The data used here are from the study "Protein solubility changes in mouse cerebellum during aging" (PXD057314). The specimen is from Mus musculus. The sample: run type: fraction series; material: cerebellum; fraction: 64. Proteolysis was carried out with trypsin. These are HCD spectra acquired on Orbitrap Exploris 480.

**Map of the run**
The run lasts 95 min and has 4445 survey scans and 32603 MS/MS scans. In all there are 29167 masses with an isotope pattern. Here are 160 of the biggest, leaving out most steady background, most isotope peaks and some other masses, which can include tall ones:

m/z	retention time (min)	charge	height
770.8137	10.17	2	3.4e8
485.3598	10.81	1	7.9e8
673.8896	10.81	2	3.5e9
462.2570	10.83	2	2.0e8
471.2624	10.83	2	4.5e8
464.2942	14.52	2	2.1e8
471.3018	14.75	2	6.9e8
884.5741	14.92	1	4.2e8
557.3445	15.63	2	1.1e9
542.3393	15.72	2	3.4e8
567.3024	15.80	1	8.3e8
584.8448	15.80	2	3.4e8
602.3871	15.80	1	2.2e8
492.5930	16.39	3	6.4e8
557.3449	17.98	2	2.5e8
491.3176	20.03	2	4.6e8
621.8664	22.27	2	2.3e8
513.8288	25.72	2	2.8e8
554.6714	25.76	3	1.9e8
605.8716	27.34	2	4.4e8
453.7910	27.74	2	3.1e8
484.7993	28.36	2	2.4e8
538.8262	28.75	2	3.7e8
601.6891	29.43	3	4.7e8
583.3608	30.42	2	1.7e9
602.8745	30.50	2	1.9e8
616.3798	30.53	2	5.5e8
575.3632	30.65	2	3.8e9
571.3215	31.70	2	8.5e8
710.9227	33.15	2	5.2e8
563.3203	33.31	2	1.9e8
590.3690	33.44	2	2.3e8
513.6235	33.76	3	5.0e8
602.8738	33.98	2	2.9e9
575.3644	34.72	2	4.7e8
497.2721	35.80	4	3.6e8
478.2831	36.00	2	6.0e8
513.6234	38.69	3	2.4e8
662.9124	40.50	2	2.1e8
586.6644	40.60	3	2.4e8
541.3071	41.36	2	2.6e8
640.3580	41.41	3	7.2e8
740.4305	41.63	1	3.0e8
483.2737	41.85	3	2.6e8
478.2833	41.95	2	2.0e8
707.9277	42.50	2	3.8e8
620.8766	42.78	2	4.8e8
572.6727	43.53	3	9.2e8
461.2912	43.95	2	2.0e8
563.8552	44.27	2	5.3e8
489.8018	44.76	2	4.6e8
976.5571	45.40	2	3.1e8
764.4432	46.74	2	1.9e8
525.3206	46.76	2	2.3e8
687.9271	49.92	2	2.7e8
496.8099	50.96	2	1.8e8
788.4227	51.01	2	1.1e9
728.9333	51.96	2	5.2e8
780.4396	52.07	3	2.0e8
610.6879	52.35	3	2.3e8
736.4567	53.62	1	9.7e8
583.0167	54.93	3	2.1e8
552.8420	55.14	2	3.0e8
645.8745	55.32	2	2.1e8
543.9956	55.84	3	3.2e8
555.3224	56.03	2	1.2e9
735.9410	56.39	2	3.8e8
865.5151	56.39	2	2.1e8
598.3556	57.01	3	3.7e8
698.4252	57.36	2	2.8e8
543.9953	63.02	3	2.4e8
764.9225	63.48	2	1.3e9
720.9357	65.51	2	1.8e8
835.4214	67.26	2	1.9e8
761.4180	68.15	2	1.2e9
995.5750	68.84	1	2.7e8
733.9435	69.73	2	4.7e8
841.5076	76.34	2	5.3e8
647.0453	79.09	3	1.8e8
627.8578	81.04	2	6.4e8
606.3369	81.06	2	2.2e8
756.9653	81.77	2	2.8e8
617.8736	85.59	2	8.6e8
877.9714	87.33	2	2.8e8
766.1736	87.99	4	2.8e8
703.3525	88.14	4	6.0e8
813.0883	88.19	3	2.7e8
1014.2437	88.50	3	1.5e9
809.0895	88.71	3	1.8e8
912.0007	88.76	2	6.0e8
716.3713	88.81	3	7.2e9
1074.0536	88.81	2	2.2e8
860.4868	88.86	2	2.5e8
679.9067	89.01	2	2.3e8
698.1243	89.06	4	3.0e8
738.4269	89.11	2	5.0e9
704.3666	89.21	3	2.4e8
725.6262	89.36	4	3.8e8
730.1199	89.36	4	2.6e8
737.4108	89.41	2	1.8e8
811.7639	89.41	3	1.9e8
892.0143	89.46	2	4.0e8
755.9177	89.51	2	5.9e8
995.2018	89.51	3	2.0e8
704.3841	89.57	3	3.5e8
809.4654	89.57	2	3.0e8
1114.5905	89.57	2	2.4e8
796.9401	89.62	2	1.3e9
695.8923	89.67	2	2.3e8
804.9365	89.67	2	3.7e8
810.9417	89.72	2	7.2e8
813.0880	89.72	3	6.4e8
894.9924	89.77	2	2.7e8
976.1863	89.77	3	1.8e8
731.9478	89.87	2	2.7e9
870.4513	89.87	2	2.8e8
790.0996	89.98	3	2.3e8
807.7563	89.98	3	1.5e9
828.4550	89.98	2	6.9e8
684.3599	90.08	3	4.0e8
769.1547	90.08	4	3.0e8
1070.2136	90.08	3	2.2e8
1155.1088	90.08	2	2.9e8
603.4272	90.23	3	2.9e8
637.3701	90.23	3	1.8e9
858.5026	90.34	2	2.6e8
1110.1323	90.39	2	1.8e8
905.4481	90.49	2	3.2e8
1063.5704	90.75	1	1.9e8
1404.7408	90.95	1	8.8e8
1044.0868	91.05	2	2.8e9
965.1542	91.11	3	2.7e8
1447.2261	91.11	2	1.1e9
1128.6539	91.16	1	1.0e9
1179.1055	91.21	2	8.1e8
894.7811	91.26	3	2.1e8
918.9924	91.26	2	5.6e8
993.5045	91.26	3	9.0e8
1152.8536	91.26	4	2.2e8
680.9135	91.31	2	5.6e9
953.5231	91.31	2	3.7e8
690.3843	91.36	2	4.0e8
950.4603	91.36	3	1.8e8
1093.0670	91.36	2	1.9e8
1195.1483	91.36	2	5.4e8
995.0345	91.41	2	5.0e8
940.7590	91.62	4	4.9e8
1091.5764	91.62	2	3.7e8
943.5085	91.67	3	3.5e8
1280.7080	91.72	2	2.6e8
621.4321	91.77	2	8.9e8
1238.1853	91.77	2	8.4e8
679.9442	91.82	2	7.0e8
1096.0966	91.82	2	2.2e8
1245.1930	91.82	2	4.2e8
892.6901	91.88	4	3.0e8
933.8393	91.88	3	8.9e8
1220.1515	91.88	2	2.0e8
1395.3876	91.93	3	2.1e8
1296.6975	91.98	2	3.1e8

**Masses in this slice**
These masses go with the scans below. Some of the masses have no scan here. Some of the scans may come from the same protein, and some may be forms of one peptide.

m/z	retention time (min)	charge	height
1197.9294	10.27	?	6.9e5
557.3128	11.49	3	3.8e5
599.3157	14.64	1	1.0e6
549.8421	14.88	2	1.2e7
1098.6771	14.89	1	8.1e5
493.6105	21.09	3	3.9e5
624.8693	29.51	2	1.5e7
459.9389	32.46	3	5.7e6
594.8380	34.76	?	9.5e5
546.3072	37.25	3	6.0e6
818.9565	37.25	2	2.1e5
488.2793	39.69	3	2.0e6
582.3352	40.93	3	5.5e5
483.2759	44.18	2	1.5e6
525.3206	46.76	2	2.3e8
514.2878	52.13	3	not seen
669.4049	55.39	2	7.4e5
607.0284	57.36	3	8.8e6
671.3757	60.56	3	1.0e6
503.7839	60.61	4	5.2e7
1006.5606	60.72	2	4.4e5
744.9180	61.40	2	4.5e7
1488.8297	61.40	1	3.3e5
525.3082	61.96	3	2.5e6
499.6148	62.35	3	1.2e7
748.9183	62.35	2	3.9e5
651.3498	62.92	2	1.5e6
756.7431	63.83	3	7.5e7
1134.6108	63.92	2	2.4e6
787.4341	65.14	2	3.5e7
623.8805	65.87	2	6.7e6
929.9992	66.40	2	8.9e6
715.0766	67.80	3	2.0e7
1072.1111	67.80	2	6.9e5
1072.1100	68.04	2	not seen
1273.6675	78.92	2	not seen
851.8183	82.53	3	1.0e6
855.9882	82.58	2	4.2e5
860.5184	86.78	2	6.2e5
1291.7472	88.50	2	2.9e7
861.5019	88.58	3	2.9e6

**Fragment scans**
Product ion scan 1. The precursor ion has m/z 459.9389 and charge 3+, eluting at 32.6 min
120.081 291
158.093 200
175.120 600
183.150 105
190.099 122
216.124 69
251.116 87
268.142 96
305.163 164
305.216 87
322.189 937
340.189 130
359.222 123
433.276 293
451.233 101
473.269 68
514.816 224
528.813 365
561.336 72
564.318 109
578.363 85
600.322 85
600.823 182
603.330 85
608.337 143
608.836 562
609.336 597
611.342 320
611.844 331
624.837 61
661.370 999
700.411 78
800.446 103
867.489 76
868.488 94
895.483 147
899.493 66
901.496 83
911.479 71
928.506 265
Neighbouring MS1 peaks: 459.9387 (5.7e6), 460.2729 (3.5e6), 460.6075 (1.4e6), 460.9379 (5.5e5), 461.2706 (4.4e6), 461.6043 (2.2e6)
Assigned peaks:
175.120  y1+ +R
322.189  y2+ +F
451.233  y3+ +E
564.318  y4+ +L
661.370  y5+ +P
473.269  y7++ +QR
433.276  b1+ +[+304.2071]-Q
561.336  b2+ +Q
359.222  b3++ +R
528.813  b6++ +PLE
158.093  y1-NH3+
305.163  y2-NH3+
800.446  y6-NH3+
928.506  y7-NH3+
700.411  b3-NH3+
340.189  int PLE
120.081  F immonium
305.216  whole tag
Candidate sequences:
  [+304.2071]-QQRPLEFR [almost certain]

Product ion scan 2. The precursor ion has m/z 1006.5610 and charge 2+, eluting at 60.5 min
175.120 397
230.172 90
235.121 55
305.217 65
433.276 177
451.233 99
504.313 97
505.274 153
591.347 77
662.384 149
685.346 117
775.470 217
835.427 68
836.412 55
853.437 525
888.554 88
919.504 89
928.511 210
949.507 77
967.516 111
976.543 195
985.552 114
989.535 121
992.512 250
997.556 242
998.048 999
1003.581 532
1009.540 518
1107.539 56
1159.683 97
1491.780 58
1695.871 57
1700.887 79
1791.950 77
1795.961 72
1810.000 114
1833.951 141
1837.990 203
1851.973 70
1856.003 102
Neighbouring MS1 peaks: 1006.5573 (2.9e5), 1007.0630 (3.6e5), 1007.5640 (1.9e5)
Assigned peaks:
175.120  y1+ +R
451.233  y3+ +FE
685.346  y5+ +PH
853.437  y7+ +PA
1009.540  y8+ +R
505.274  y8++
433.276  b1+ +[+304.2071]-Q
504.313  b2+ +A
591.347  b3+ +S
662.384  b4+ +A
775.470  b5+ +L
888.554  b6+ +I
1003.581  b7+ +D
1159.683  b8+ +R
1837.990  b14+
919.504  b14++
835.427  y7-H2O+
836.412  y7-NH3+
992.512  y8-NH3+
1107.539  y9-NH3+
1491.780  y13-NH3+
1810.000  a14+
997.556  parent-H2O++
998.048  parent-NH3++
235.121  int PH
305.217  whole tag
Candidate sequences:
  [+304.2071]-QASALIDRPAPHFER [almost certain]

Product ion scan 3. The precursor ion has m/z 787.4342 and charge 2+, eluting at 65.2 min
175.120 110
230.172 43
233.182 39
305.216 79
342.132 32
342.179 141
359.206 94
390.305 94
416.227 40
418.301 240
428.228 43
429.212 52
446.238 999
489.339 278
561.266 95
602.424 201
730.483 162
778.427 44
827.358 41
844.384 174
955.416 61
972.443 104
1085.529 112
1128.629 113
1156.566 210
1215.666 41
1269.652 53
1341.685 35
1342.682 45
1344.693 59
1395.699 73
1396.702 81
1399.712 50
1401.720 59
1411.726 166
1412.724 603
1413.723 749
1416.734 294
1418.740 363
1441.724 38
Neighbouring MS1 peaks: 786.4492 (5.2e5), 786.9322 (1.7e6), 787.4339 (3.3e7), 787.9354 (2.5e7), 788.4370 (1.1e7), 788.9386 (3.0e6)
Assigned peaks:
175.120  y1+ +R
359.206  y3+ +PS
446.238  y4+ +S
561.266  y5+ +D
844.384  y8+ +GPE
972.443  y9+ +Q
1085.529  y10+ +I
1156.566  y11+ +A
418.301  b1+ +[+304.2071]-L
489.339  b2+ +A
602.424  b3+ +I
730.483  b4+ +Q
1128.629  b8+
1215.666  b9+ +S
342.179  y3-NH3+
428.228  y4-H2O+
429.212  y4-NH3+
827.358  y8-NH3+
955.416  y9-NH3+
390.305  a1+
778.427  parent-H2O++
342.132  int PED
305.216  whole tag
Candidate sequences:
  [+304.2071]-LAIQGPEDSPSR [almost certain]

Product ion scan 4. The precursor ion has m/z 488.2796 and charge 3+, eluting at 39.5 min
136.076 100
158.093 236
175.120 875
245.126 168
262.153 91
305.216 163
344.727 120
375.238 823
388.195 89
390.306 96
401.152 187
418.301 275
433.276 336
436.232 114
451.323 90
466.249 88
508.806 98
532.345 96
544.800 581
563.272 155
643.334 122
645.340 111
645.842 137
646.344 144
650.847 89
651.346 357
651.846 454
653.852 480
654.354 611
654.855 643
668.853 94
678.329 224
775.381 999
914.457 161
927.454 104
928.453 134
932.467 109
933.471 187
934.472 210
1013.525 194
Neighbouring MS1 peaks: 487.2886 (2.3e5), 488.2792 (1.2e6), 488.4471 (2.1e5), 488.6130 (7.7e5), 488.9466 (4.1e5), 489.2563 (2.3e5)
Assigned peaks:
175.120  y1+ +R
262.153  y2+ +S
375.238  y3+ +L
678.329  y6+ +GMD
775.381  y7+ +P
388.195  y7++
466.249  y8++ +R
433.276  b1+ +[+304.2071]-Q
532.345  b2+ +V
344.727  b3++ +R
544.800  b7++
158.093  y1-NH3+
245.126  y2-NH3+
914.457  y8-NH3+
1013.525  y9-NH3+
401.152  int PGMD
305.216  whole tag
Candidate sequences:
  [+304.2071]-QVRPGMDLSR [almost certain]

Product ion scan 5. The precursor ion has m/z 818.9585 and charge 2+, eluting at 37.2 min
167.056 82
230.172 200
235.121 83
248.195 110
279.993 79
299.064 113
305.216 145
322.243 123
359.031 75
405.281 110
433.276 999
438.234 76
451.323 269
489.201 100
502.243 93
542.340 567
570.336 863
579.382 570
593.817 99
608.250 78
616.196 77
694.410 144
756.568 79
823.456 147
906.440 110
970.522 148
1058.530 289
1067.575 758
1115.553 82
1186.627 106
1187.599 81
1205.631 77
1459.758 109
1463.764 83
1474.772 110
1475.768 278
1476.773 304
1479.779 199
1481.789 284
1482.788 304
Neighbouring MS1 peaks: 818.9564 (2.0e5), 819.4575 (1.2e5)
Assigned peaks:
451.323  y1+ +K[+304.2071]
579.382  y3+ +GA
694.410  y4+ +D
823.456  y5+ +E
970.522  y6+ +F
1067.575  y7+ +P
433.276  b1+ +[+304.2071]-Q
570.336  b2+ +H
1058.530  b6+
1115.553  b7+ +G
1186.627  y8-H2O+
1187.599  y8-NH3+
593.817  y8-H2O++
405.281  a1+
542.340  a2+
235.121  int HP
489.201  int PFED
305.216  whole tag
Candidate sequences:
  [+304.2071]-QHPFEDGAK[+304.2071] [almost certain]

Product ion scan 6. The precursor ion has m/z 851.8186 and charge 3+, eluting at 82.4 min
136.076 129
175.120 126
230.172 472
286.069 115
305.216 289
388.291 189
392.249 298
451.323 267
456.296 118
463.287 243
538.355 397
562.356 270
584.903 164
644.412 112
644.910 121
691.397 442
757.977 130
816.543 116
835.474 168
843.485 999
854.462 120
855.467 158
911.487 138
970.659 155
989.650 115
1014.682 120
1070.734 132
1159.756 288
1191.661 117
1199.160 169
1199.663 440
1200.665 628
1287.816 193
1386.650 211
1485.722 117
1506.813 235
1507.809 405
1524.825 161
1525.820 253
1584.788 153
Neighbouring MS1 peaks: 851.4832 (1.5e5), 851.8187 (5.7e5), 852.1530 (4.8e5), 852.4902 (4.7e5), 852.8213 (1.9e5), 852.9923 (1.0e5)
Assigned peaks:
451.323  y1+ +K[+304.2071]
538.355  y2+ +S
970.659  y3+ +K[+304.2071]
584.903  y5++ +VV
392.249  b1+ +[+304.2071]-S
463.287  b2+ +A
562.356  b3+ +V
691.397  b4+ +E
854.462  b5+ +Y
911.487  b6+ +G
136.076  Y immonium
305.216  whole tag
Candidate sequences:
  [+304.2071]-SAVEYGTEEDVVK[+304.2071]SK[+304.2071] [almost certain]

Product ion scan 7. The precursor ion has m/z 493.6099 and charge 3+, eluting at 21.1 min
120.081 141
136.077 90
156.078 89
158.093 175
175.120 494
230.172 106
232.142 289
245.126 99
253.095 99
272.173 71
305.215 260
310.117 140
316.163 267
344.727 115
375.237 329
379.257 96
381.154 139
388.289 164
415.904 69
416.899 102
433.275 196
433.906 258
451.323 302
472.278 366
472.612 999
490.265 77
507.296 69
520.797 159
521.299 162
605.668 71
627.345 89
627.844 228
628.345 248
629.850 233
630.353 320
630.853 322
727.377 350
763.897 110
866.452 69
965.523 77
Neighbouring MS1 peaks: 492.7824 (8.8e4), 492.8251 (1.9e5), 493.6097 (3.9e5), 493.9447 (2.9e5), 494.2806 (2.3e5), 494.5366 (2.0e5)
Relative to scan 4, the neutral mass is about 15.99 Da heavier. Shared peaks include scan 4's b1+, b3++, y1+ and y3+.
Assigned peaks:
175.120  y1+ +R
375.237  y3+ +LS
490.265  y4+ +D
433.275  b1+ +[+304.2071]-Q
344.727  b3++ +VR
158.093  y1-NH3+
245.126  y2-NH3+
727.377  y7-CH4SO+
472.278  parent-CH4SO+++
305.215  whole tag
Candidate sequences:
  [+304.2071]-QVRPGM[+15.9949]DLSR [almost certain]

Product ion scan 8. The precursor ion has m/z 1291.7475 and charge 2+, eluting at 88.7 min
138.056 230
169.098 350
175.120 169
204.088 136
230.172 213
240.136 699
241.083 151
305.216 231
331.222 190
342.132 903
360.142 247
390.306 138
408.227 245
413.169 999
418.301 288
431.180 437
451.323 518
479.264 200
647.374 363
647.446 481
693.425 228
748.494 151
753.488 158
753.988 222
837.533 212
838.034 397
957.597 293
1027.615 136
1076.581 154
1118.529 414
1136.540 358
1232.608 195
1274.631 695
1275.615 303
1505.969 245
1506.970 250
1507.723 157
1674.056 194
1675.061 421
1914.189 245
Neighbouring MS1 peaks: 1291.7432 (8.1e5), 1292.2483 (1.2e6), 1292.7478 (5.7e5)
Assigned peaks:
451.323  y1+ +K[+304.2071]
647.446  y3+ +PV
748.494  y4+ +T
1505.969  y8+
1674.056  y10+ +PA
837.533  y10++
360.142  b3+ +[+42.0106]-SET
431.180  b4+ +A
241.083  b2-H2O+
342.132  b3-H2O+
413.169  b4-H2O+
240.136  int APA
408.227  int PAAPA
479.264  int PAAPAA
305.216  whole tag
838.034  y10++ isotope
1506.970  y8+ isotope
Candidate sequences:
  [+42.0106]-SETAPAAPAAPAPVEK[+304.2071]TPVK[+304.2071] [highly likely]

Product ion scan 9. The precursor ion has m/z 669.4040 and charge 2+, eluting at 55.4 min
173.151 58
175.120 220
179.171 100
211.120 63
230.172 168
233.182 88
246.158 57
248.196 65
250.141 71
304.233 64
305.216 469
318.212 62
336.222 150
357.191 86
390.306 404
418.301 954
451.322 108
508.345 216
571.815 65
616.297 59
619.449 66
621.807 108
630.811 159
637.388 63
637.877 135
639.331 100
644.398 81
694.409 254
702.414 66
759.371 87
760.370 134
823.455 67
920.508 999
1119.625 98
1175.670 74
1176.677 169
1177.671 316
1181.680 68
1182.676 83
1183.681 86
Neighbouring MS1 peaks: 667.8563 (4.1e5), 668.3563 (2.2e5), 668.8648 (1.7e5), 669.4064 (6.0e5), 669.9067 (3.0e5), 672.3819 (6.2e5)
Assigned peaks:
451.322  y1+ +K[+304.2071]
508.345  y2+ +G
637.388  y3+ +E
694.409  y4+ +G
823.455  y5+ +E
920.508  y6+ +P
418.301  b1+ +[+304.2071]-L
644.398  b3+ +PE
390.306  a1+
305.216  whole tag
Candidate sequences:
  [+304.2071]-LPEGEGK[+304.2071] [almost certain]

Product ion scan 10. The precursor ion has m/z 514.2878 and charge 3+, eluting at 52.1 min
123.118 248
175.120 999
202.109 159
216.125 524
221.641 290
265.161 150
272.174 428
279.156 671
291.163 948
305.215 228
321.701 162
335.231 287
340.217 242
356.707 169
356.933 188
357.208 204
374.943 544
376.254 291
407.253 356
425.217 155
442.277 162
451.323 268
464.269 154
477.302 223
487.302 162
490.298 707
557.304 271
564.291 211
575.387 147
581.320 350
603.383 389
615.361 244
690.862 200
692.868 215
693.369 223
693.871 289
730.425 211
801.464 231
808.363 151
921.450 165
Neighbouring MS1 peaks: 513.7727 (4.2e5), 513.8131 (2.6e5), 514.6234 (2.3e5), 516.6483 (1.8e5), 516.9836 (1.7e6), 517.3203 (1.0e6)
Assigned peaks:
175.120  y1+ +R
581.320  y4+ +SYR
291.163  y4++
376.254  b1+ +[+304.2071]-A
490.298  b2+ +N
603.383  b3+ +I
564.291  y4-NH3+
808.363  y6-NH3+
921.450  y7-NH3+
575.387  a3+
305.215  whole tag
Candidate sequences:
  [+304.2071]-ANILEDSYRR [almost certain]

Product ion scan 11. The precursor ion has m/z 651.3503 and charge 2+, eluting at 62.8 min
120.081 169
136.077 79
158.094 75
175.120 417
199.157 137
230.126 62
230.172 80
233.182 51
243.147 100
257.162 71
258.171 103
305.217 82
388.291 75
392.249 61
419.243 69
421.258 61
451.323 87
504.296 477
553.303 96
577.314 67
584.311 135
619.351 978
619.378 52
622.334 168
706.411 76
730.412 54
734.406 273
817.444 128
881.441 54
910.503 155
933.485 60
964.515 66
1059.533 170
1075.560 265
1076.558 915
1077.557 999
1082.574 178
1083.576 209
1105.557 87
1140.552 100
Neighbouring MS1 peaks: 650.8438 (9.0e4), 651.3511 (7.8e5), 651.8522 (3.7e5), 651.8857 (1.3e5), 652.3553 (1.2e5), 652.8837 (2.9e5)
Assigned peaks:
175.120  y1+ +R
421.258  y3+ +FV
392.249  b1+ +[+304.2071]-S
619.378  b3+ +LN
734.406  b4+ +D
881.441  b5+ +M[+15.9949]
158.094  y1-NH3+
257.162  y2-NH3+
504.296  y4-CH4SO+
817.444  b5-CH4SO+
964.515  b6-CH4SO+
706.411  a4+
619.351  parent-CH4SO++
120.081  F immonium
305.217  whole tag
Candidate sequences:
  [+304.2071]-SLNDM[+15.9949]FVR [almost certain]

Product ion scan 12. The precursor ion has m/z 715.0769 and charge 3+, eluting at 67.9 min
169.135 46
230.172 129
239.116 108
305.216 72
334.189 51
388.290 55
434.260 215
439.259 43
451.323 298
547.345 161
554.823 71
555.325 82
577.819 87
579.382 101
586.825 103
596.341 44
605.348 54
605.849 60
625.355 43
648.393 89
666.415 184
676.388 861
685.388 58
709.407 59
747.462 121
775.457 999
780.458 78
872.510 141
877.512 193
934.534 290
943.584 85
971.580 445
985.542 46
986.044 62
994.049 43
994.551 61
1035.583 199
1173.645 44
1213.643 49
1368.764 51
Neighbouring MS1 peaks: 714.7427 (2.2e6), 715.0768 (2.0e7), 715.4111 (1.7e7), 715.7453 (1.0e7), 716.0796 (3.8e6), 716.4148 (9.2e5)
Assigned peaks:
451.323  y1+ +K[+304.2071]
579.382  y2+ +Q
666.415  y3+ +S
780.458  y4+ +N
877.512  y5+ +P
439.259  y5++
934.534  y6+ +G
1035.583  y7+ +T
586.825  y8++ +H
1368.764  y10+ +PV
434.260  b1+ +[+304.2071]-E
547.345  b2+ +L
676.388  b3+ +E
775.457  b4+ +V
872.510  b5+ +P
971.580  b6+ +V
554.823  b7++ +H
605.348  b8++ +T
577.819  y8-H2O++
596.341  b8-H2O++
648.393  a3+
747.462  a4+
943.584  a6+
709.407  parent-NH3+++
239.116  int HT
334.189  int PVH
305.216  whole tag
555.325  b7++ isotope
605.849  b8++ isotope
Candidate sequences:
  [+304.2071]-ELEVPVHTGPNSQK[+304.2071] [almost certain]

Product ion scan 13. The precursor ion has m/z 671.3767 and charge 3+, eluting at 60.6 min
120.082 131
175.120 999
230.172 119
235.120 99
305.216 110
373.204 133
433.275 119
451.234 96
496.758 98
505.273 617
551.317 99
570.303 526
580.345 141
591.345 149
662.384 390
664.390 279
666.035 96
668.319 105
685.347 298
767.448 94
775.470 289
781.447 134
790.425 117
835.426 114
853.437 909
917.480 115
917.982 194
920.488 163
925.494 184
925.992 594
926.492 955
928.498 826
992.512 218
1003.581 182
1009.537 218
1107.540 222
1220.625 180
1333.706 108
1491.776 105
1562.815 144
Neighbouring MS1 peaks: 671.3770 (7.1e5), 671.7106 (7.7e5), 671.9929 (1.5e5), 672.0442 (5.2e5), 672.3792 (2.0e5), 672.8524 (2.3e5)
The same neutral mass as scan 2, at another charge and at about the same time. The peaks in common include that scan's b5+, b7+, y1+, y3+, y5+, y7+, y8+ and y8++.
Assigned peaks:
175.120  y1+ +R
451.234  y3+ +FE
685.347  y5+ +PH
853.437  y7+ +PA
1009.537  y8+ +R
505.273  y8++
790.425  y14++
433.275  b1+ +[+304.2071]-Q
591.345  b3+ +AS
662.384  b4+ +A
775.470  b5+ +L
1003.581  b7+ +ID
580.345  b8++ +R
664.390  b10++ +PA
781.447  b12++ +PH
668.319  y5-NH3+
835.426  y7-H2O+
992.512  y8-NH3+
496.758  y8-NH3++
1107.540  y9-NH3+
1220.625  y10-NH3+
1333.706  y11-NH3+
1491.776  y13-NH3+
1562.815  y14-NH3+
235.120  int PH
120.082  F immonium
305.216  whole tag
Candidate sequences:
  [+304.2071]-QASALIDRPAPHFER [almost certain]

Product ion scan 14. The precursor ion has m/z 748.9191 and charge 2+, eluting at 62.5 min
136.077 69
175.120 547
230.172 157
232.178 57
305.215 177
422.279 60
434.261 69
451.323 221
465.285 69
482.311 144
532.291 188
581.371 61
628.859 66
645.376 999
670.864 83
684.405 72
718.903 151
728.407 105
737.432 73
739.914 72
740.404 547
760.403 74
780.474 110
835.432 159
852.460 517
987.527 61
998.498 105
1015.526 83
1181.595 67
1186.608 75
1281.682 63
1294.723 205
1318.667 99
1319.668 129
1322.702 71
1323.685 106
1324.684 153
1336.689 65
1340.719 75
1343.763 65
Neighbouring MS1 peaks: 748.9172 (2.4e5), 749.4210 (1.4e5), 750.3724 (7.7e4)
Assigned peaks:
175.120  y1+ +R
482.311  y4+ +PPL
645.376  y5+ +Y
760.403  y6+ +D
532.291  y8++ +FR
434.261  b1+ +[+304.2071]-E
737.432  b3+ +FR
852.460  b4+ +D
1015.526  b5+ +Y
465.285  y4-NH3+
835.432  b4-NH3+
998.498  b5-NH3+
987.527  a5+
739.914  parent-H2O++
740.404  parent-NH3++
136.077  Y immonium
305.215  whole tag
Candidate sequences:
  [+304.2071]-EFRDYPPLR [almost certain]

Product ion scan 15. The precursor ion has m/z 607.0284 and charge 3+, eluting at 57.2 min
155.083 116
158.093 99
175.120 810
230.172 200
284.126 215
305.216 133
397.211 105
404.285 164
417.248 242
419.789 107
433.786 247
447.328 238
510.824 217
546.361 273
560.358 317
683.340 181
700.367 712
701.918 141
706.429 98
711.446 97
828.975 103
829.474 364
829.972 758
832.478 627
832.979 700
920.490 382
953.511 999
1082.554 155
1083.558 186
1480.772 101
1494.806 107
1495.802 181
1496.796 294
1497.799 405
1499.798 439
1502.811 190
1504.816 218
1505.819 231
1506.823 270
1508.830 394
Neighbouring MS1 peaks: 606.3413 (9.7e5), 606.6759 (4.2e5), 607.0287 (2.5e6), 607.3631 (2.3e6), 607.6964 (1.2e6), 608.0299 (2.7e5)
Assigned peaks:
175.120  y1+ +R
417.248  y3+ +LE
700.367  y6+ +PGE
953.511  y9+ +PGV
1082.554  y10+ +E
433.786  b2++ +[+304.2071]-K[+304.2071]E
510.824  b4++ +PG
560.358  b5++ +V
701.918  b8++ +PGE
158.093  y1-NH3+
683.340  y6-NH3+
284.126  int EPG
397.211  int PGEL
305.216  whole tag
1083.558  y10+ isotope
Candidate sequences:
  [+304.2071]-K[+304.2071]EPGVPGELER [almost certain]

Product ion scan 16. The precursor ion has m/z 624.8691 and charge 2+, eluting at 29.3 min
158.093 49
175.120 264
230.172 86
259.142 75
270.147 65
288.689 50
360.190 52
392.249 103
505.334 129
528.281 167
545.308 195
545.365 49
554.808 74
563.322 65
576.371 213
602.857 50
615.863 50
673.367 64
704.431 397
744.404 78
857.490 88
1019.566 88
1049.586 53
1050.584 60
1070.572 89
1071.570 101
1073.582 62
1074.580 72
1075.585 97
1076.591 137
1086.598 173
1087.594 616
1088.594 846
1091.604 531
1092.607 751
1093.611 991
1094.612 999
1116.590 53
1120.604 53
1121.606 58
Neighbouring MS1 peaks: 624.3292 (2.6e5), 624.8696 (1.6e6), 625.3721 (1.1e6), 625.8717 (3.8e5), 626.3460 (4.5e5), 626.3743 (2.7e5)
Assigned peaks:
175.120  y1+ +R
545.308  y5+
673.367  y6+ +Q
744.404  y7+ +A
857.490  y8+ +L
392.249  b1+ +[+304.2071]-S
505.334  b2+ +L
576.371  b3+ +A
704.431  b4+ +Q
158.093  y1-NH3+
259.142  y2-NH3+
360.190  y3-NH3+
528.281  y5-NH3+
615.863  parent-H2O++
270.147  int PAT
Candidate sequences:
  [+304.2071]-SLAQPATTR [almost certain]

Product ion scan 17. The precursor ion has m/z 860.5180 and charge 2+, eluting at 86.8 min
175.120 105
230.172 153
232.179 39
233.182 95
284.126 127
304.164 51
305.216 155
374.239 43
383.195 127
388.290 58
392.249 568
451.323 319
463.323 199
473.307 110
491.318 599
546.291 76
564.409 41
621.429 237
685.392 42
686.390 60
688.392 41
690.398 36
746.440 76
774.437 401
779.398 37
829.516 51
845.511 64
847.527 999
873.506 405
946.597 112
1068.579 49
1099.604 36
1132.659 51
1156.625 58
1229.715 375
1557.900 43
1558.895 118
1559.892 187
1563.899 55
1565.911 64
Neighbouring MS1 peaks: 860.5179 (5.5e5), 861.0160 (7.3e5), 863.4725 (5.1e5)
Assigned peaks:
451.323  y1+ +K[+304.2071]
564.409  y2+ +I
621.429  y3+ +G
847.527  y5+ +PE
946.597  y6+ +V
1132.659  y8+ +GE
1229.715  y9+ +P
392.249  b1+ +[+304.2071]-S
491.318  b2+ +V
774.437  b5+ +PGE
873.506  b6+ +V
1099.604  b8+ +PE
1156.625  b9+ +G
829.516  y5-H2O+
473.307  b2-H2O+
463.323  a2+
746.440  a5+
845.511  a6+
284.126  int PGE
383.195  int VPGE
305.216  whole tag
Candidate sequences:
  [+304.2071]-SVPGEVPEGIK[+304.2071] [almost certain]

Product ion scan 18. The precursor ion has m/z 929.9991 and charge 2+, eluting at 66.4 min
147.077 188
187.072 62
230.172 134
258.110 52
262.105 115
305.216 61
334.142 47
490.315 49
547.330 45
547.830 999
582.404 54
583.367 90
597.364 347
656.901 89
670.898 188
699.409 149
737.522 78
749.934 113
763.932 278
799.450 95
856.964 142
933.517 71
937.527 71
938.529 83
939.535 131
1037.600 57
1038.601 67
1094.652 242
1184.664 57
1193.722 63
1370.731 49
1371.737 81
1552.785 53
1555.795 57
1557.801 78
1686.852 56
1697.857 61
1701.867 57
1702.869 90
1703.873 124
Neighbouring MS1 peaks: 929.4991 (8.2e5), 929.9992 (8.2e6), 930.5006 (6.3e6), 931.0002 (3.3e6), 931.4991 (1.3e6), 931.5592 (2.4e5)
Assigned peaks:
147.077  y1+ +Q
262.105  y2+ +D
737.522  b1+ +[+304.2071]-K[+304.2071]
1094.652  b4+ +QND
1193.722  b5+ +V
597.364  b5++
670.898  b6++ +F
699.409  b7++ +G
763.932  b8++ +E
799.450  b9++ +A
856.964  b10++ +D
258.110  int GEA
334.142  int FGE
305.216  whole tag
Candidate sequences:
  [+304.2071]-K[+304.2071]QNDVFGEADQ [almost certain]

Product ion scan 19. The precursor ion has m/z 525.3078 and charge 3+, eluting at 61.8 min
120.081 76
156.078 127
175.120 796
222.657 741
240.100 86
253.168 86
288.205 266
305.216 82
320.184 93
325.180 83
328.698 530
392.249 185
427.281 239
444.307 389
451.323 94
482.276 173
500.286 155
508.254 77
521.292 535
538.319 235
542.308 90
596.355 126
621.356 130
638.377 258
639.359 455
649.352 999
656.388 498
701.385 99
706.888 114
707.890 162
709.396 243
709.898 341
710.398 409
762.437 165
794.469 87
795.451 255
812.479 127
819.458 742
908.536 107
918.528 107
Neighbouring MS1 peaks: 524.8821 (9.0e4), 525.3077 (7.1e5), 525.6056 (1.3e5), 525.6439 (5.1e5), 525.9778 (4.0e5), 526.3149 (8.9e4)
Assigned peaks:
175.120  y1+ +R
444.307  y3+ +LR
222.657  y3++
656.388  y5+ +PD
328.698  y5++
812.479  y7+ +GV
392.249  b1+ +[+304.2071]-S
521.292  b2+ +E
649.352  b3+ +Q
762.437  b4+ +L
819.458  b5+ +G
918.528  b6+ +V
427.281  y3-NH3+
542.308  y4-NH3+
638.377  y5-H2O+
639.359  y5-NH3+
320.184  y5-NH3++
794.469  y7-H2O+
795.451  y7-NH3+
908.536  y8-NH3+
621.356  a3+
482.276  int PDLR
305.216  whole tag
Candidate sequences:
  [+304.2071]-SEQLGVPDLRR [almost certain]

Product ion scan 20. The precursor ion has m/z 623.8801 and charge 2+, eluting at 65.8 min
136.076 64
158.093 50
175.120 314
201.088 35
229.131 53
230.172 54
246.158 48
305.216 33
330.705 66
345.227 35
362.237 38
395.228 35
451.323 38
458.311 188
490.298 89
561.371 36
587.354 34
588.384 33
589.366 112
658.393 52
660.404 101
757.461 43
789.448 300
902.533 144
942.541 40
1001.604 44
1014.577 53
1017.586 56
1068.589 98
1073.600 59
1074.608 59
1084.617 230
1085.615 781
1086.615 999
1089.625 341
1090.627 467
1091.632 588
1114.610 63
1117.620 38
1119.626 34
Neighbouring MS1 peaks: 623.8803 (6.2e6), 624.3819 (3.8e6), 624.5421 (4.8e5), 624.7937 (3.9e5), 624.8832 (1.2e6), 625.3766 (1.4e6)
Assigned peaks:
175.120  y1+ +R
246.158  y2+ +A
345.227  y3+ +V
458.311  y4+ +L
587.354  y5+ +E
658.393  y6+ +A
757.461  y7+ +V
362.237  b1+ +[+304.2071]-G
490.298  b2+ +Q
589.366  b3+ +V
660.404  b4+ +A
789.448  b5+ +E
902.533  b6+ +L
1001.604  b7+ +V
158.093  y1-NH3+
229.131  y2-NH3+
561.371  a3+
305.216  whole tag
Candidate sequences:
  [+304.2071]-GQVAELVAR [almost certain]

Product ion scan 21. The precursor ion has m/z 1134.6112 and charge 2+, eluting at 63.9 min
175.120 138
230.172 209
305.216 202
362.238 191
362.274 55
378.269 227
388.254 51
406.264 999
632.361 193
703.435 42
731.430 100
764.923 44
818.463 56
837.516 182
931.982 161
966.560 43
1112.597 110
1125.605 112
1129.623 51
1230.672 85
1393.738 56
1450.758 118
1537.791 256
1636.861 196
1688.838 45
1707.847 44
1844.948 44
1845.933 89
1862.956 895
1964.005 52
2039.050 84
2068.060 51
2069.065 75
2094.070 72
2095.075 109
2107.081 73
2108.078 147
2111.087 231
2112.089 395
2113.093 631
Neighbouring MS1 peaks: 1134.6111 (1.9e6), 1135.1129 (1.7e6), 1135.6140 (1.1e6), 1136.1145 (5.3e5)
Assigned peaks:
175.120  y1+ +R
837.516  y4+ +K[+304.2071]TE
966.560  y5+ +E
1129.623  y6+ +Y
1230.672  y7+ +T
1393.738  y8+ +Y
1450.758  y9+ +G
1537.791  y10+ +S
1636.861  y11+ +V
1862.956  y13+ +PE
931.982  y13++
406.264  b1+ +[+304.2071]-T
632.361  b3+ +PE
731.430  b4+ +V
818.463  b5+ +S
1112.597  y6-NH3+
1844.948  y13-H2O+
1845.933  y13-NH3+
378.269  a1+
703.435  a4+
1125.605  parent-H2O++
305.216  whole tag
Candidate sequences:
  [+304.2071]-TPEVSGYTYEK[+304.2071]TER [almost certain]

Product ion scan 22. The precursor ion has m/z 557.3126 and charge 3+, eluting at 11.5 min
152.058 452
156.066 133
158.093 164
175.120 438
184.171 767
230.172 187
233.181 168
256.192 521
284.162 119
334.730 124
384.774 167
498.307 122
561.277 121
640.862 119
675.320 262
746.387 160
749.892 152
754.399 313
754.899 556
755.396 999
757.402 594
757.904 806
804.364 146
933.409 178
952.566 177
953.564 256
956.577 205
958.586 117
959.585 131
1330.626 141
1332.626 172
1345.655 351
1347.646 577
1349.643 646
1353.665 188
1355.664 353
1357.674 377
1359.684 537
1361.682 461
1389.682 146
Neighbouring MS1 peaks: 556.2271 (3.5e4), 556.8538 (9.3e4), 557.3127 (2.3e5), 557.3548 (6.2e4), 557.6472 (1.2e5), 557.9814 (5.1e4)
Assigned peaks:
175.120  y1+ +R
561.277  y5+
675.320  y6+ +N
804.364  y7+ +E
933.409  y8+ +E
498.307  b3++ +[+304.2071]-K[+304.2071]EE
640.862  b6++ +NGN
158.093  y1-NH3+
Candidate sequences:
  [+304.2071]-K[+304.2071]EENGNQSR [highly likely]

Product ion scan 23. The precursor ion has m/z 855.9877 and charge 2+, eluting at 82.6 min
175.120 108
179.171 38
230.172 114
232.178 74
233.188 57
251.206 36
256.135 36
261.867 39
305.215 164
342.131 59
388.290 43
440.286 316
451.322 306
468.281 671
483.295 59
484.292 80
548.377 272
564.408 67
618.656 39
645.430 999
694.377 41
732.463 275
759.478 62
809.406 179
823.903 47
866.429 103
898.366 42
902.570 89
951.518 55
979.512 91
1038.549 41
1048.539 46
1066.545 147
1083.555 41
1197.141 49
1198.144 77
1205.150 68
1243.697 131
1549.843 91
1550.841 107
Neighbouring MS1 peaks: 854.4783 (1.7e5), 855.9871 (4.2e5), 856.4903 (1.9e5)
Assigned peaks:
451.322  y1+ +K[+304.2071]
548.377  y2+ +P
645.430  y3+ +P
732.463  y4+ +S
902.570  y6+ +GL
1243.697  y9+ +PED
468.281  b1+ +[+304.2071]-Y
694.377  b3+ +PE
809.406  b4+ +D
866.429  b5+ +G
979.512  b6+ +L
1066.545  b7+ +S
1048.539  b7-H2O+
440.286  a1+
951.518  a6+
1038.549  a7+
342.131  int PED
305.215  whole tag
Candidate sequences:
  [+304.2071]-YPEDGLSPPK[+304.2071] [almost certain]

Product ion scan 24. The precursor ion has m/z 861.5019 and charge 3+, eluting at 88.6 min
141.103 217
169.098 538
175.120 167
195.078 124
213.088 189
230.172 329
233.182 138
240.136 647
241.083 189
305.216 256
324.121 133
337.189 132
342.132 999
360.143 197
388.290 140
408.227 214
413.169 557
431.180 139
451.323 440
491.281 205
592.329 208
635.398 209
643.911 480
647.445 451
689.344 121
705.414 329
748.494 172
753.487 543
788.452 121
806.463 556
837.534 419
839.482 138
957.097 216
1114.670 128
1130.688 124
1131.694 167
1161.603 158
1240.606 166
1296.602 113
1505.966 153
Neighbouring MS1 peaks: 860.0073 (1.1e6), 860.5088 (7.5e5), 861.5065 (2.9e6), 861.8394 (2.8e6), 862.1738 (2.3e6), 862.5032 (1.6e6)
The same neutral mass as scan 8, in a different charge state and at about the same time. The peaks in common include scan 8's b3+, b4+, y1+, y3+, y4+, y8+ and y10++.
Assigned peaks:
451.323  y1+ +K[+304.2071]
647.445  y3+ +PV
748.494  y4+ +T
1505.966  y8+
753.487  y8++
837.534  y10++ +PA
957.097  y13++ +PAA
360.143  b3+ +[+42.0106]-SET
431.180  b4+ +A
241.083  b2-H2O+
342.132  b3-H2O+
413.169  b4-H2O+
141.103  int AP-CO
169.098  int AP
240.136  int APA
337.189  int PAAP
408.227  int PAAPA
305.216  whole tag
Candidate sequences:
  [+42.0106]-SETAPAAPAAPAPVEK[+304.2071]TPVK[+304.2071] [highly likely]

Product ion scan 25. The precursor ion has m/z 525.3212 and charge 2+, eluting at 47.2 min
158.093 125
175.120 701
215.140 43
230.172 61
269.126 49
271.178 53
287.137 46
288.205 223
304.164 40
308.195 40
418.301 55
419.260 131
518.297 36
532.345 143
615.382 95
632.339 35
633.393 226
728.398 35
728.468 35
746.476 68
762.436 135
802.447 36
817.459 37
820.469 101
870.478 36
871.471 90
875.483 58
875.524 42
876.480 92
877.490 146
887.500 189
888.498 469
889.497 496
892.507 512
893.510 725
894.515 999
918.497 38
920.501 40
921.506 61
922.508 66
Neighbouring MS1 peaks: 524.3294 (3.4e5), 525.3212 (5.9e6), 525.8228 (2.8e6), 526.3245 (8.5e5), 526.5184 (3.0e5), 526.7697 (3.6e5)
Assigned peaks:
175.120  y1+ +R
288.205  y2+ +L
632.339  y6+
418.301  b1+ +[+304.2071]-L
633.393  b4+ +ASG
762.436  b5+ +E
875.524  b6+ +L
158.093  y1-NH3+
271.178  y2-NH3+
615.382  b4-H2O+
Candidate sequences:
  [+304.2071]-LASGELR [about even]
  [+304.2071]-GGTLELR [less likely]
More than one peptide fits the precursor and some of the fragments.

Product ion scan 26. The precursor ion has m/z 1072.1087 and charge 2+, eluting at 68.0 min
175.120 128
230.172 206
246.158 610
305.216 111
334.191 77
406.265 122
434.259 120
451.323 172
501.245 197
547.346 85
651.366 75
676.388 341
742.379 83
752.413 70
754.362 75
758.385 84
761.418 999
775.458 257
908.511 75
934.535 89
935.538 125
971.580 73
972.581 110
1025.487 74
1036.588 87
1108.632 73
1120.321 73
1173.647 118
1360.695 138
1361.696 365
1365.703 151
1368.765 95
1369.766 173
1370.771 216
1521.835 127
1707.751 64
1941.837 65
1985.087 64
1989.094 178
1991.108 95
The same neutral mass as scan 12, at another charge and at about the same time. The peaks in common include that scan's b1+, b2+, b3+, b4+, b6+, y1+, y6+ and y10+.
Assigned peaks:
451.323  y1+ +K[+304.2071]
934.535  y6+
1368.765  y10+
434.259  b1+ +[+304.2071]-E
547.346  b2+ +L
676.388  b3+ +E
775.458  b4+ +V
971.580  b6+ +PV
1108.632  b7+ +H
406.265  a1+
334.191  int PVH
305.216  whole tag
Candidate sequences:
  [+304.2071]-ELEVPVHTGPNSQK[+304.2071] [almost certain]

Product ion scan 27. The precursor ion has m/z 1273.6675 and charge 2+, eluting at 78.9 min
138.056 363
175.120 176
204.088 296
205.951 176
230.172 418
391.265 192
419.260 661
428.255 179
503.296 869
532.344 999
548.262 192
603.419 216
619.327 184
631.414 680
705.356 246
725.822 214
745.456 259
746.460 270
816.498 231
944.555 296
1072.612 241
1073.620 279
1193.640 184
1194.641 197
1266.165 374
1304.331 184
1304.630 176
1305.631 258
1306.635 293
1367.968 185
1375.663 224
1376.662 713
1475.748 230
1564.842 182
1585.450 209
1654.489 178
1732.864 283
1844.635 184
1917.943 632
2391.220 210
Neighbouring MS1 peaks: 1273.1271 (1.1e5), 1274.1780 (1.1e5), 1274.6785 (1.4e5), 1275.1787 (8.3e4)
Assigned peaks:
175.120  y1+ +R
503.296  y4+ +QSI
705.356  y6+ +SD
1304.630  y12+
1375.663  y13+ +A
419.260  b1+ +[+304.2071]-N
532.344  b2+ +L
631.414  b3+ +V
745.456  b4+ +N
816.498  b5+ +A
944.555  b6+ +Q
1072.612  b7+ +Q
391.265  a1+
603.419  a3+
1073.620  b7+ isotope
1305.631  y12+ isotope
1306.635  y12+ 2nd isotope
Candidate sequences:
  [+304.2071]-NLVNAQQVAGSAQQQSDQSIR [highly likely]

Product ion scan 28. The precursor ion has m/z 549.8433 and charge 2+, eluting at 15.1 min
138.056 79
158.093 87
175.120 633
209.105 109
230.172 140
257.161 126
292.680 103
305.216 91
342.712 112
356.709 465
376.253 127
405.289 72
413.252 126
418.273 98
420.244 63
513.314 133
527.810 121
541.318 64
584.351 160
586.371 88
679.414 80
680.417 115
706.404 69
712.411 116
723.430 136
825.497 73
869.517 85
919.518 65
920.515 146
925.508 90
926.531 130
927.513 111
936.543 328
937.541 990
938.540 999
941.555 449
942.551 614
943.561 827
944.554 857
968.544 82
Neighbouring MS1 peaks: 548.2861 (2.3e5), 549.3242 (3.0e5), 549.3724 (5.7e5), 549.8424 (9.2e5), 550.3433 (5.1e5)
Assigned peaks:
175.120  y1+ +R
586.371  y5+
723.430  y6+ +H
376.253  b1+ +[+304.2071]-A
513.314  b2+ +H
584.351  b3+ +A
712.411  b4+ +Q
356.709  b4++
825.497  b5+ +L
413.252  b5++
158.093  y1-NH3+
257.161  y2-NH3+
706.404  y6-NH3+
305.216  whole tag
Candidate sequences:
  [+304.2071]-AHAQLVR [almost certain]

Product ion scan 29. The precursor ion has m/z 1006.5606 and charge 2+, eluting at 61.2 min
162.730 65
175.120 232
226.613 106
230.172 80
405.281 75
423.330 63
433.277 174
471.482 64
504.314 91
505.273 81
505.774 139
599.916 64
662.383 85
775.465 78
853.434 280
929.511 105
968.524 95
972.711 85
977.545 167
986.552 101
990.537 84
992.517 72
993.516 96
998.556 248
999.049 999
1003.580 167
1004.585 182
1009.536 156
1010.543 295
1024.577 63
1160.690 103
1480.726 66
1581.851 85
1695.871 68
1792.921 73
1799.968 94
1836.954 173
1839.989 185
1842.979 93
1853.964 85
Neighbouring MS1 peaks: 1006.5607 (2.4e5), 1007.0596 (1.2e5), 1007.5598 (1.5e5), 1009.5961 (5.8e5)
Same precursor as scan 2. Shared peaks include scan 2's b2+, b4+, b5+, b7+, y1+, y7+, y8+ and y8++.
Assigned peaks:
175.120  y1+ +R
853.434  y7+
1009.536  y8+ +R
505.273  y8++
433.277  b1+ +[+304.2071]-Q
504.314  b2+ +A
662.383  b4+ +SA
775.465  b5+ +L
1003.580  b7+ +ID
992.517  y8-NH3+
986.552  b7-NH3+
405.281  a1+
1004.585  b7+ isotope
Candidate sequences:
  [+304.2071]-QASALIDRPAPHFER [almost certain]

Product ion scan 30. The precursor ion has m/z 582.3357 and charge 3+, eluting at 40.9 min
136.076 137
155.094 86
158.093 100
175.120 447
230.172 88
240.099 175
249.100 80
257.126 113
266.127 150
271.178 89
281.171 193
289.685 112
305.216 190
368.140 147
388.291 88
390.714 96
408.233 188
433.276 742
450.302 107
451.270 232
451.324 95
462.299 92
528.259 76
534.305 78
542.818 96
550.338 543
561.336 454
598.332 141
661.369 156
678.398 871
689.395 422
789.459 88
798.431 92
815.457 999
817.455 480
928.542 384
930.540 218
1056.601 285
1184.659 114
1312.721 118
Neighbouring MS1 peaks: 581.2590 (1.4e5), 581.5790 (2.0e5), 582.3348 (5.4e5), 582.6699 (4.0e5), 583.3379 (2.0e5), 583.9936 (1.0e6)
Assigned peaks:
175.120  y1+ +R
451.270  y3+ +YI
550.338  y4+ +V
678.398  y5+ +Q
815.457  y6+ +H
408.233  y6++
928.542  y7+ +L
1056.601  y8+ +Q
1184.659  y9+ +Q
1312.721  y10+ +Q
433.276  b1+ +[+304.2071]-Q
561.336  b2+ +Q
689.395  b3+ +Q
817.455  b4+ +Q
930.540  b5+ +L
534.305  b6++ +H
598.332  b7++ +Q
158.093  y1-NH3+
271.178  y2-NH3+
661.369  y5-NH3+
798.431  y6-NH3+
789.459  a4+
257.126  int QQ
266.127  int HQ
528.259  int HQVY
136.076  Y immonium
305.216  whole tag
Candidate sequences:
  [+304.2071]-QQQQLHQVYIR [almost certain]

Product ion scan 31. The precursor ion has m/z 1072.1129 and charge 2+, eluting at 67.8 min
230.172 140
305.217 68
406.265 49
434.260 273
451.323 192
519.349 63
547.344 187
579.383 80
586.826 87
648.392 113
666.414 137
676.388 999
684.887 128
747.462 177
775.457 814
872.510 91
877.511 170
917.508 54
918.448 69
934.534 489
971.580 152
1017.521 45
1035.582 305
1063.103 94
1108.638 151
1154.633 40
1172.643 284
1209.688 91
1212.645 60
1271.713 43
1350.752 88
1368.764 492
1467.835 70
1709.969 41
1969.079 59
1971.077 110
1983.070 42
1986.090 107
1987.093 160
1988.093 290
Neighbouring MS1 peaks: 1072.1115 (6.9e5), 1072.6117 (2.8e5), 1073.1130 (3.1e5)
Same neutral mass as scan 12, in a different charge state and at about the same time. Shared peaks include scan 12's y1+, y2+, y3+, y5+, y6+, y7+, y8++ and y10+.
Assigned peaks:
451.323  y1+ +K[+304.2071]
579.383  y2+ +Q
666.414  y3+ +S
877.511  y5+ +PN
934.534  y6+ +G
1035.582  y7+ +T
1172.643  y8+ +H
586.826  y8++
1271.713  y9+ +V
1368.764  y10+ +P
684.887  y10++
1467.835  y11+ +V
1709.969  y13+ +LE
434.260  b1+ +[+304.2071]-E
547.344  b2+ +L
676.388  b3+ +E
775.457  b4+ +V
872.510  b5+ +P
971.580  b6+ +V
1108.638  b7+ +H
1209.688  b8+ +T
917.508  y6-NH3+
1154.633  y8-H2O+
1350.752  y10-H2O+
406.265  a1+
519.349  a2+
648.392  a3+
747.462  a4+
1063.103  parent-H2O++
305.217  whole tag
Candidate sequences:
  [+304.2071]-ELEVPVHTGPNSQK[+304.2071] [almost certain]

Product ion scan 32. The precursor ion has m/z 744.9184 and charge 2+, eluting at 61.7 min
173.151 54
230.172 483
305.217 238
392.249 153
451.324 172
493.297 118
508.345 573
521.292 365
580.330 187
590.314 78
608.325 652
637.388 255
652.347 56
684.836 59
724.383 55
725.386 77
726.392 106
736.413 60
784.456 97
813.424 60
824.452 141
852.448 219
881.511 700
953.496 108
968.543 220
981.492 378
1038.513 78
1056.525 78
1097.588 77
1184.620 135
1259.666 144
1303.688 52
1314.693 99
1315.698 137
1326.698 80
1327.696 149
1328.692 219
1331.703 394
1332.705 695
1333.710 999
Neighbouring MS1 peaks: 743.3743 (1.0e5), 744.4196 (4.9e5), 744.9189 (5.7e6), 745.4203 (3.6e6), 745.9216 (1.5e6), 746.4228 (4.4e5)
Assigned peaks:
451.324  y1+ +K[+304.2071]
508.345  y2+ +G
637.388  y3+ +E
784.456  y4+ +F
881.511  y5+ +P
968.543  y6+ +S
1097.588  y7+ +E
392.249  b1+ +[+304.2071]-S
521.292  b2+ +E
608.325  b3+ +S
852.448  b5+ +PF
981.492  b6+ +E
1038.513  b7+ +G
590.314  b3-H2O+
493.297  a2+
580.330  a3+
824.452  a5+
953.496  a6+
305.217  whole tag
Candidate sequences:
  [+304.2071]-SESPFEGK[+304.2071] [almost certain]

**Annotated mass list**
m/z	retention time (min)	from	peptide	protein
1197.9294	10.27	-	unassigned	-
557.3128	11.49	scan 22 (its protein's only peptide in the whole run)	[+304.2071]-K[+304.2071]EENGNQSR	Gramd1b (rests on one peptide)
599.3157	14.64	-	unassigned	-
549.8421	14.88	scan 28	[+304.2071]-AHAQLVR	Gnaq
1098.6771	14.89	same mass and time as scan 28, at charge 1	[+304.2071]-AHAQLVR	Gnaq
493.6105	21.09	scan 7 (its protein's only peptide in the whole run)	[+304.2071]-QVRPGM[+15.9949]DLSR	Osbpl8 (rests on one peptide)
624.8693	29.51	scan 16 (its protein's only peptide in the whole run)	[+304.2071]-SLAQPATTR	Mtss2 (rests on one peptide)
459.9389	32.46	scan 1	[+304.2071]-QQRPLEFR	Mlf2
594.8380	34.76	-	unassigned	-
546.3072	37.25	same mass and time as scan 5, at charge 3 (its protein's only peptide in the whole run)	[+304.2071]-QHPFEDGAK[+304.2071]	Gak (rests on one peptide)
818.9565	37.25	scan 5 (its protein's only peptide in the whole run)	[+304.2071]-QHPFEDGAK[+304.2071]	Gak (rests on one peptide)
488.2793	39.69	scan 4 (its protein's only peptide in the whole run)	[+304.2071]-QVRPGMDLSR	Osbpl8 (rests on one peptide)
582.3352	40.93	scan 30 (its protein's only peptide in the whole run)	[+304.2071]-QQQQLHQVYIR	Tbc1d30 (rests on one peptide)
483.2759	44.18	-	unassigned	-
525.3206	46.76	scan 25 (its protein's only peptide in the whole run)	[+304.2071]-LASGELR (uncertain)	Igsf8, if the peptide is right (rests on one peptide)
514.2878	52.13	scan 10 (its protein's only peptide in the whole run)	[+304.2071]-ANILEDSYRR	Nedd4 (rests on one peptide)
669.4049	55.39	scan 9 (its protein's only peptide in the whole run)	[+304.2071]-LPEGEGK[+304.2071]	Frmpd4 (rests on one peptide)
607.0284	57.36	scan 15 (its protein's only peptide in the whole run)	[+304.2071]-K[+304.2071]EPGVPGELER	Myh14 (or a close relative) (rests on one peptide)
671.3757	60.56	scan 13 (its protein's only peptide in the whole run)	[+304.2071]-QASALIDRPAPHFER	Epb41 (rests on one peptide)
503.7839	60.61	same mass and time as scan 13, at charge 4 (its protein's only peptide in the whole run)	[+304.2071]-QASALIDRPAPHFER	Epb41 (rests on one peptide)
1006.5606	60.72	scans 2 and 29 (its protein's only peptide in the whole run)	[+304.2071]-QASALIDRPAPHFER	Epb41 (rests on one peptide)
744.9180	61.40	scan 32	[+304.2071]-SESPFEGK[+304.2071]	Map1b
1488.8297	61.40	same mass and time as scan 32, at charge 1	[+304.2071]-SESPFEGK[+304.2071]	Map1b
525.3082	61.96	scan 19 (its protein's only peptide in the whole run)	[+304.2071]-SEQLGVPDLRR	Mtr (rests on one peptide)
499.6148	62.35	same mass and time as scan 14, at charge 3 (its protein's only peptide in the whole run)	[+304.2071]-EFRDYPPLR	Tecr (rests on one peptide)
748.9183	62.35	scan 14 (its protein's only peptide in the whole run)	[+304.2071]-EFRDYPPLR	Tecr (rests on one peptide)
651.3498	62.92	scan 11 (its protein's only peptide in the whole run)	[+304.2071]-SLNDM[+15.9949]FVR	Gpc6 (rests on one peptide)
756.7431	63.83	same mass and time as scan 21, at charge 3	[+304.2071]-TPEVSGYTYEK[+304.2071]TER	Map1b
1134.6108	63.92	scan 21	[+304.2071]-TPEVSGYTYEK[+304.2071]TER	Map1b
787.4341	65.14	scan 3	[+304.2071]-LAIQGPEDSPSR	Mlf2
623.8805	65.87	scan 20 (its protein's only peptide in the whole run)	[+304.2071]-GQVAELVAR	Daam2 (rests on one peptide)
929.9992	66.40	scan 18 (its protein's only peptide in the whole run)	[+304.2071]-K[+304.2071]QNDVFGEADQ	Gdi1 (rests on one peptide)
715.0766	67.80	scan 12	[+304.2071]-ELEVPVHTGPNSQK[+304.2071]	Akap12
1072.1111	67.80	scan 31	[+304.2071]-ELEVPVHTGPNSQK[+304.2071]	Akap12
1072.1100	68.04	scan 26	[+304.2071]-ELEVPVHTGPNSQK[+304.2071]	Akap12
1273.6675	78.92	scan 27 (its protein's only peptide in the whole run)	[+304.2071]-NLVNAQQVAGSAQQQSDQSIR	Tut4 (rests on one peptide)
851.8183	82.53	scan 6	[+304.2071]-SAVEYGTEEDVVK[+304.2071]SK[+304.2071]	Nbea
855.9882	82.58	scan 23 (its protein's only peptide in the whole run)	[+304.2071]-YPEDGLSPPK[+304.2071]	Baz2a (rests on one peptide)
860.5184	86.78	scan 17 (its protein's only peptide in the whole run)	[+304.2071]-SVPGEVPEGIK[+304.2071]	Bbx (rests on one peptide)
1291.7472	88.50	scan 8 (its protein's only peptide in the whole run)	[+42.0106]-SETAPAAPAAPAPVEK[+304.2071]TPVK[+304.2071]	H1-3 (rests on one peptide)
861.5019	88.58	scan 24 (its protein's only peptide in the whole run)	[+42.0106]-SETAPAAPAAPAPVEK[+304.2071]TPVK[+304.2071]	H1-3 (rests on one peptide)

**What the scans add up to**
- Scans 1 and 3: 2 peptides of Myeloid leukemia factor 2 (Mlf2, Q99KX1). These scans cover residues 204-211 and 229-240 of its 247 residues.
- Scans 21 and 32: 2 peptides of Microtubule-associated protein 1B (Map1b, P14873). These scans cover residues 1420-1427 and 1962-1975 of its 2464 residues.